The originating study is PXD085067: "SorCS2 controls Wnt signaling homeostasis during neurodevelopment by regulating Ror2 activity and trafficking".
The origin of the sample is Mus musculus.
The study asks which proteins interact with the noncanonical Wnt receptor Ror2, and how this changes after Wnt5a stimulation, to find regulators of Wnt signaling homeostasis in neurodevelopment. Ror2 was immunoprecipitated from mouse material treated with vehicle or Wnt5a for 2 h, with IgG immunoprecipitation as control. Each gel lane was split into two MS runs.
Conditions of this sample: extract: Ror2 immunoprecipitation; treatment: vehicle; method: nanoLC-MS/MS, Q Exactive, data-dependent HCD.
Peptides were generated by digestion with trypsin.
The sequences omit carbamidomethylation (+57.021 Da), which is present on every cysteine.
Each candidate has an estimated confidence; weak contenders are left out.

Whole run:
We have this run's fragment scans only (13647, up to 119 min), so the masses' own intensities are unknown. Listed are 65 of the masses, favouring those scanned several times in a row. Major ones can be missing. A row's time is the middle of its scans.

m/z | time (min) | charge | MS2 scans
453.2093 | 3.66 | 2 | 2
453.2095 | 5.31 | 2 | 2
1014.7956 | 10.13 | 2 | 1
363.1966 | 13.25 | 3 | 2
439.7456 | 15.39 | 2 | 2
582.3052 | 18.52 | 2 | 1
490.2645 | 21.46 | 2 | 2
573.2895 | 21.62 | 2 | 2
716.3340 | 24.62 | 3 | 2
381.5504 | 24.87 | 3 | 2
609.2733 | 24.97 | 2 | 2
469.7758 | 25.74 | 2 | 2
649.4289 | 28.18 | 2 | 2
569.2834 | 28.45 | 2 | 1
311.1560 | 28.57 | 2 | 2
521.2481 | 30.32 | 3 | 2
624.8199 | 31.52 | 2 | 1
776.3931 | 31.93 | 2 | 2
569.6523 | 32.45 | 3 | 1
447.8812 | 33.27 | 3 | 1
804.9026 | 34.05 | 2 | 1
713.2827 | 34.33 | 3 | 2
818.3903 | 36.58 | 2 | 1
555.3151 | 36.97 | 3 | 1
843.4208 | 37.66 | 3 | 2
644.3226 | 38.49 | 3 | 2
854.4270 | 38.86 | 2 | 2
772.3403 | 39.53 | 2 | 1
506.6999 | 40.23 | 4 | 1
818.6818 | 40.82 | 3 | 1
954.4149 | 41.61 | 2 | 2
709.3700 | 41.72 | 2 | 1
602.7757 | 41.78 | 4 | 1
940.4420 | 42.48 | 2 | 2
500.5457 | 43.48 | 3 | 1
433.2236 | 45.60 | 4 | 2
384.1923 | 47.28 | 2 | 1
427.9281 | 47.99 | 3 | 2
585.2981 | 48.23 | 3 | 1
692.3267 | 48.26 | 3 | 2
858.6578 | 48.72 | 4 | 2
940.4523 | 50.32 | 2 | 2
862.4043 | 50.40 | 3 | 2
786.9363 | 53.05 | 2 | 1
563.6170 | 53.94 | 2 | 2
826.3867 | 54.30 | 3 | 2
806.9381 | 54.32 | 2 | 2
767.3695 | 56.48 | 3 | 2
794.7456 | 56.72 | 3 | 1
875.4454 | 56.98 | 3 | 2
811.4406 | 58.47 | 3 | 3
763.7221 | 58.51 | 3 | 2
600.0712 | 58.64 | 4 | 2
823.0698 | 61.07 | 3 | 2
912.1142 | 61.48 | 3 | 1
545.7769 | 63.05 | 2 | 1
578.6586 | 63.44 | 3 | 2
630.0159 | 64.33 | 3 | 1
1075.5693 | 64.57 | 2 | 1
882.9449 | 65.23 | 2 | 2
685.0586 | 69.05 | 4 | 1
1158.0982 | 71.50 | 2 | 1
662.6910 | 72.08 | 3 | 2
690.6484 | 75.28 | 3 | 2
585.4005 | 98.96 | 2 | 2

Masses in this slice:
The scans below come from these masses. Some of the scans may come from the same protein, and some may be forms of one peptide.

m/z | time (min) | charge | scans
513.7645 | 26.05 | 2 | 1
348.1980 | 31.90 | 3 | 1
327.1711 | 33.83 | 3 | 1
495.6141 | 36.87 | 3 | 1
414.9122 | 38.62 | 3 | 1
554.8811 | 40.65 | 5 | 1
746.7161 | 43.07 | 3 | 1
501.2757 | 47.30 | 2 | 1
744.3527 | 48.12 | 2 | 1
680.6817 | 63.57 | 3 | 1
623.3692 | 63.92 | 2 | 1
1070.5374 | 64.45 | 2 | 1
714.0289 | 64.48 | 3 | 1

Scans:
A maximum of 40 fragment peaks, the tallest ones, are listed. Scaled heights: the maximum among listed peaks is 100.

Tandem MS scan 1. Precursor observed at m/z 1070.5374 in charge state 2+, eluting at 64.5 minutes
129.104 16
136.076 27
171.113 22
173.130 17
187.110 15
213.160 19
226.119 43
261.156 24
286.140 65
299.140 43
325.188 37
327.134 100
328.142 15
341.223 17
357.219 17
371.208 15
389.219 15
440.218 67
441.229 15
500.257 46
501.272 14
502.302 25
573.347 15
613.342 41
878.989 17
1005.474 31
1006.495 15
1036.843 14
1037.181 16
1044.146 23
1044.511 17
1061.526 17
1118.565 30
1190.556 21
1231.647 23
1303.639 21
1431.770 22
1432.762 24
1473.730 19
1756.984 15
Fragment annotation: 261.156 is y2 +NK, 389.219 is y3 +Q, 502.302 is y4 +L, 573.347 is y5 +A, 1190.556 is y10, 1303.639 is y11 +L, 1473.730 is y13 +GL, 327.134 is b2 +YY, 440.218 is b3 +L, 129.104 is y1-18, 371.208 is y3-18, 299.140 is a2, 1061.526 is parent-18^2, 341.223 is int(LVQ), 136.076 is Y immonium
Candidates: {"YYLVQGLLEECQAALQNK": "99%"}

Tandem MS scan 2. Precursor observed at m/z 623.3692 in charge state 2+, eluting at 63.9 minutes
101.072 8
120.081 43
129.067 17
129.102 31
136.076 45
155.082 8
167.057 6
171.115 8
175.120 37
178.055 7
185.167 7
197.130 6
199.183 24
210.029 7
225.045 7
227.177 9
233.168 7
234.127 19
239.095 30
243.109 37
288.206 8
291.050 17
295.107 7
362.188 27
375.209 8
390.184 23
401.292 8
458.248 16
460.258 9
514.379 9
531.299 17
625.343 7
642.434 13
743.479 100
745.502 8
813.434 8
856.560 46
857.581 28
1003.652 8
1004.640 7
Fragment annotation: 175.120 is y1 +R, 288.206 is y2 +L, 401.292 is y3 +L, 514.379 is y4 +I, 642.434 is y5 +Q, 743.479 is y6 +T, 856.560 is y7 +I, 1003.652 is y8 +F, 129.067 is b2 +GA, 243.109 is b3 +N, 390.184 is b4 +F, 101.072 is a2, 362.188 is a4, 199.183 is int(IL-28), 227.177 is int(IL), 375.209 is int(NFI), 120.081 is F immonium
Candidates: {"GANFITQILLR": "99%"}

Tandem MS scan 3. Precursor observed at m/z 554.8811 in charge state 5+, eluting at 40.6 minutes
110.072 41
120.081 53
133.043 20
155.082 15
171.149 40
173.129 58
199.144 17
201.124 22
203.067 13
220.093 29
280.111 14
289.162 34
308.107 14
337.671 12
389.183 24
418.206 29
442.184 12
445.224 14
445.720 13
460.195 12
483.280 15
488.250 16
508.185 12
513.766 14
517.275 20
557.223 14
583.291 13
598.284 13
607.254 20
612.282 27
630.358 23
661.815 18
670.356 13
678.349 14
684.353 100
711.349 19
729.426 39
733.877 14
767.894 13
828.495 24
Fragment annotation: 289.162 is y3 +GGR, 418.206 is y4 +E, 517.275 is y5 +V, 630.358 is y6 +L, 729.426 is y7 +V, 828.495 is y8 +V, 483.280 is y9^2 +H, 684.353 is y19^3, 607.254 is b5, 155.082 is int(PG), 171.149 is int(VV-28), 199.144 is int(VV), 280.111 is int(CF-28), 308.107 is int(CF), 110.072 is H immonium, 120.081 is F immonium, 133.043 is C(cam) immonium
Candidates: {"EAVCFIPGEGHTLQEHHVVLVEGGR": "90%"}

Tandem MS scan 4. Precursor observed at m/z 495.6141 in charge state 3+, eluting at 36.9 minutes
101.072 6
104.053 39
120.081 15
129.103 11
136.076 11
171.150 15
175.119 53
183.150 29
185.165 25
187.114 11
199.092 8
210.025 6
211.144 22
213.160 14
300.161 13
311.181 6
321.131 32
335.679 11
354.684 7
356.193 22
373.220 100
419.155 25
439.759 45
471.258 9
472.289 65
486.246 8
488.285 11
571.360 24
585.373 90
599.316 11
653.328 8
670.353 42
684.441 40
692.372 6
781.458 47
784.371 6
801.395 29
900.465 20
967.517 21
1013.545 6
Fragment annotation: 175.119 is y1 +R, 373.220 is y3 +PT, 187.114 is y3^2, 472.289 is y4 +V, 585.373 is y5 +I, 684.441 is y6 +V, 471.258 is b4, 599.316 is b5 +Q, 300.161 is b5^2, 670.353 is b6 +A, 335.679 is b6^2, 801.395 is b7 +M, 900.465 is b8 +V, 1013.545 is b9 +I, 356.193 is y3-17, 653.328 is b6-17, 784.371 is b7-17, 185.165 is int(VI-28), 213.160 is int(VI), 101.072 is Q immonium, 104.053 is M immonium
Candidates: {"KDNIQAMVIVPTR": "99%"}

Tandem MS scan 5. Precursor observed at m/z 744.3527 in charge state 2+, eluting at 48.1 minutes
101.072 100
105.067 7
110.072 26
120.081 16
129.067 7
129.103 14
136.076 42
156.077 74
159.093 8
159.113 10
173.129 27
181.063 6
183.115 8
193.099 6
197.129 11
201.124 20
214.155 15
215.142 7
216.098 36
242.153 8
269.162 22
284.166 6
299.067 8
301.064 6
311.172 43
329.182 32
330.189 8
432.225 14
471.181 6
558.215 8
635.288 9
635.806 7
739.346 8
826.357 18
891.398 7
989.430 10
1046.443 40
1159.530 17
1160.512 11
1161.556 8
Fragment annotation: 156.077 is y1 +H, 269.162 is y2 +I, 432.225 is y3 +Y, 826.357 is y6 +SCF, 989.430 is y7 +Y, 1046.443 is y8 +G, 1159.530 is y9 +L, 201.124 is b2 +IS, 329.182 is b3 +Q, 635.288 is y10-18^2, 183.115 is b2-18, 311.172 is b3-18, 891.398 is b8-18, 173.129 is a2, 216.098 is int(SQ), 101.072 is Q immonium, 110.072 is H immonium, 120.081 is F immonium, 136.076 is Y immonium
Candidates: {"ISQLGYSCFYIH": "99%"}

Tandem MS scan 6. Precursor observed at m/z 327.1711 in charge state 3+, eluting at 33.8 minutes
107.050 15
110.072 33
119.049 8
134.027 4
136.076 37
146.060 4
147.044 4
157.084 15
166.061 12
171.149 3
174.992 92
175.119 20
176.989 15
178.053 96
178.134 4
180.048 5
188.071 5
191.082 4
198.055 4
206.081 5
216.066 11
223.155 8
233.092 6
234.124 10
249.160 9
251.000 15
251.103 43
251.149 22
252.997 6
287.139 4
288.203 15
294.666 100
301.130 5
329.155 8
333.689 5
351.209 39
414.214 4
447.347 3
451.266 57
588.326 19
Fragment annotation: 175.119 is y1 +R, 288.203 is y2 +I, 451.266 is y3 +Y, 588.326 is y4 +H, 294.666 is y4^2, 351.209 is y5^2 +L, 251.103 is a2, 223.155 is int(LH-28), 251.149 is int(LH), 301.130 is int(HY), 414.214 is int(YLH), 110.072 is H immonium, 136.076 is Y immonium
Candidates: {"DYLHYIR": "99%"}

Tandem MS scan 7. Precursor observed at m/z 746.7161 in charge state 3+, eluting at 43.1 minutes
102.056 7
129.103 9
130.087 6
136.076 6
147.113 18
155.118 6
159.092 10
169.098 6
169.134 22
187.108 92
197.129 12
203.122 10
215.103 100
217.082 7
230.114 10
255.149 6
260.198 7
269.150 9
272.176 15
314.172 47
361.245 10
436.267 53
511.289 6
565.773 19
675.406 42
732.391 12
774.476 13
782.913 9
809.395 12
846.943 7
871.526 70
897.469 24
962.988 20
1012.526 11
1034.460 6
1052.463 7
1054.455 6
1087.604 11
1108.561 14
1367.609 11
Fragment annotation: no ion series assigned
Candidates: no confident match

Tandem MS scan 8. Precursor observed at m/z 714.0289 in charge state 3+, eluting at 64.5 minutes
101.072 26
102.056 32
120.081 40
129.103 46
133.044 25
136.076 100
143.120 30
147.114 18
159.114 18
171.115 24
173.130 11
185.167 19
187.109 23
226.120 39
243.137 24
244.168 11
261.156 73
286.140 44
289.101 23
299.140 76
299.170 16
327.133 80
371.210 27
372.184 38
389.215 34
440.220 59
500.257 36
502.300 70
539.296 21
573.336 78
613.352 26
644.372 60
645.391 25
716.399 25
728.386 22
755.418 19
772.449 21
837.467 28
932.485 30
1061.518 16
Same neutral mass as scan 1, at another charge and at about the same time. Recurring here: scan 1's b2, b3, y2, y3, y4 and y5.
Fragment annotation: 147.114 is y1 +K, 261.156 is y2 +N, 389.215 is y3 +Q, 502.300 is y4 +L, 573.336 is y5 +A, 644.372 is y6 +A, 1061.518 is y9 +ECQ, 327.133 is b2 +YY, 440.220 is b3 +L, 539.296 is b4 +V, 837.467 is b7 +QGL, 129.103 is y1-18, 372.184 is y3-17, 243.137 is y4-17^2, 755.418 is y7-17, 299.140 is a2, 143.120 is int(GL-28), 171.115 is int(GL), 299.170 is int(QGL), 101.072 is Q immonium, 102.056 is E immonium, 133.044 is C(cam) immonium, 136.076 is Y immonium
Candidates: {"YYLVQGLLEECQAALQNK": "99%"}

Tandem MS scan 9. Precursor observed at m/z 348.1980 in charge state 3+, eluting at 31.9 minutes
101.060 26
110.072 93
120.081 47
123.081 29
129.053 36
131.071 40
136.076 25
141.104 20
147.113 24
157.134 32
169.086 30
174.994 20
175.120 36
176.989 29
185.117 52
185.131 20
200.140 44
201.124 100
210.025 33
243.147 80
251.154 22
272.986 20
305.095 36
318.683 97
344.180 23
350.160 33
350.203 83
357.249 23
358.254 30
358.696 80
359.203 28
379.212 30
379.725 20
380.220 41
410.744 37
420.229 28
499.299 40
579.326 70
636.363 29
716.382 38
Fragment annotation: 175.120 is y1 +R, 379.212 is y3 +GF, 579.326 is y5 +SI, 716.382 is y6 +H, 358.696 is y6^2, 110.072 is H immonium, 120.081 is F immonium
Candidates: {"VNIHSIGFR": "98%"}

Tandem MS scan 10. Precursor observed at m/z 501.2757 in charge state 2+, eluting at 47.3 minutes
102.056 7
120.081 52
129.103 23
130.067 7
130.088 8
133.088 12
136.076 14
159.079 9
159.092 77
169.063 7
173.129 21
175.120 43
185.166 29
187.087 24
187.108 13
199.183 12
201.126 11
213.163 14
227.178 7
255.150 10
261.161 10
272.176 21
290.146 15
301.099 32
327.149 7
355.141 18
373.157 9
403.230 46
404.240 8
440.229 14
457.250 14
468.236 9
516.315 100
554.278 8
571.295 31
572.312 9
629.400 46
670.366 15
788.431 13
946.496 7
Fragment annotation: 175.120 is y1 +R, 290.146 is y2 +D, 403.230 is y3 +I, 516.315 is y4 +L, 629.400 is y5 +I, 169.063 is b2-18, 355.141 is b3-18, 102.056 is a1, 159.079 is a2, 199.183 is int(IL-28), 227.178 is int(IL), 159.092 is W immonium
Candidates: {"EGWILIDR": "99%"}

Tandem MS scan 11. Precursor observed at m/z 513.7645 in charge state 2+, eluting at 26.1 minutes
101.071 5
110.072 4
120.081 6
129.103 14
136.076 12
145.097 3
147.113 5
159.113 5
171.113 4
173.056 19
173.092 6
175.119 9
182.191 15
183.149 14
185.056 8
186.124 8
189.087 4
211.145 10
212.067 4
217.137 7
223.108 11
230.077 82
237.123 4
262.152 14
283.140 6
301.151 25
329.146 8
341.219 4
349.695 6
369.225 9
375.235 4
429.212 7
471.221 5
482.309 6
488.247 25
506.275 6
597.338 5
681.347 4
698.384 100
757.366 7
Fragment annotation: 175.119 is y1 +R, 262.152 is y2 +S, 488.247 is y4 +PE, 698.384 is y6 +PL, 349.695 is y6^2, 173.056 is b2 +DG, 230.077 is b3 +G, 329.146 is b4 +V, 471.221 is y4-17, 212.067 is b3-18, 301.151 is a4, 183.149 is int(PL-28), 211.145 is int(PL)
Candidates: {"DGGVPLPESR": "99%"}

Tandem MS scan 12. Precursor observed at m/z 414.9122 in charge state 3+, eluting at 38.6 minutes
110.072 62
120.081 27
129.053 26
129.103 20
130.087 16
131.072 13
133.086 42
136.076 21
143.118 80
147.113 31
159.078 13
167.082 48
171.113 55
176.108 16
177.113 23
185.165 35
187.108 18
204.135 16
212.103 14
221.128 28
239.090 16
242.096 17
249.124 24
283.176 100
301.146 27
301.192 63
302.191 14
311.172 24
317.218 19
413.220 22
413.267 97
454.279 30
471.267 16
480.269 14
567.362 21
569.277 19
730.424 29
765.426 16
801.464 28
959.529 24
Fragment annotation: 147.113 is y1 +K, 317.218 is y3 +GI, 454.279 is y4 +H, 567.362 is y5 +I, 730.424 is y6 +Y, 801.464 is y7 +A, 959.529 is y9 +GT, 480.269 is y9^2, 171.113 is b2 +LG, 129.103 is y1-18, 130.087 is y1-17, 471.267 is y9-18^2, 143.118 is a2, 110.072 is H immonium, 136.076 is Y immonium
Candidates: {"LGLGTAYIHGIK": "99%"}

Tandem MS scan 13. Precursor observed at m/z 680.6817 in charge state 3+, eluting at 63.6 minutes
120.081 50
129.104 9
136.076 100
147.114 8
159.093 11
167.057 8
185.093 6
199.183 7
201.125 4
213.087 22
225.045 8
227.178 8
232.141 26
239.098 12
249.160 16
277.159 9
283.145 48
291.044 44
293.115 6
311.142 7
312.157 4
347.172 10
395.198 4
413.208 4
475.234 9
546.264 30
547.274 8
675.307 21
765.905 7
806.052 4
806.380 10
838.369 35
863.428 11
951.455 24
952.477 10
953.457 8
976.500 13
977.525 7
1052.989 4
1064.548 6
Fragment annotation: 232.141 is y2 +GR, 347.172 is y3 +D, 475.234 is y4 +Q, 546.264 is y5 +A, 675.307 is y6 +E, 838.369 is y7 +Y, 951.455 is y8 +L, 1064.548 is y9 +L, 277.159 is b2 +IY, 863.428 is b7, 976.500 is b8 +I, 249.160 is a2, 199.183 is int(IL-28), 227.178 is int(IL), 293.115 is int(YE), 136.076 is Y immonium
Candidates: {"IYEETLNILLYEAQDGR": "99%"}

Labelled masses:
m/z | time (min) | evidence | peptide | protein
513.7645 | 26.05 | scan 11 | DGGVPLPESR | Kctd10
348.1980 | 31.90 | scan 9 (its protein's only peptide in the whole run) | VNIHSIGFR | Lgals8 (rests on one peptide)
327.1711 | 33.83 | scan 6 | DYLHYIR | Rps11
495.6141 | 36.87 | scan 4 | KDNIQAMVIVPTR | Ddx6
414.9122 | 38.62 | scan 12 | LGLGTAYIHGIK | Dpm1
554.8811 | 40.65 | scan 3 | EAVCFIPGEGHTLQEHHVVLVEGGR | Mrps12
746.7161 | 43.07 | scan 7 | no label | -
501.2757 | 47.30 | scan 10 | EGWILIDR | Kctd10 (or a close relative)
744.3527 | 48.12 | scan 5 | ISQLGYSCFYIH | Ddx6
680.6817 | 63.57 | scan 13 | IYEETLNILLYEAQDGR | Kctd10
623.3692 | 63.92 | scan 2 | GANFITQILLR | Dpm1
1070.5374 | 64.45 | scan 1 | YYLVQGLLEECQAALQNK | Kctd10
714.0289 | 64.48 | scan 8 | YYLVQGLLEECQAALQNK | Kctd10

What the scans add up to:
- Scans 1, 8, 10, 11 and 13: 4 peptides of BTB/POZ domain-containing adapter for CUL3-mediated RhoA degradation protein 3 (Kctd10, Q922M3). These scans cover residues 72-79, 93-102, 114-131 and 249-265 of its 315 residues. 1 of the peptides could also come from a close relative.
- Scans 2 and 12: 2 peptides of Dolichol-phosphate mannosyltransferase subunit 1 (Dpm1, O70152). These scans cover residues 96-107 and 167-177 of its 260 residues.
- Scans 4 and 5: 2 peptides of Probable ATP-dependent RNA helicase DDX6 (Ddx6, P54823). These scans cover residues 162-174 and 354-365 of its 483 residues.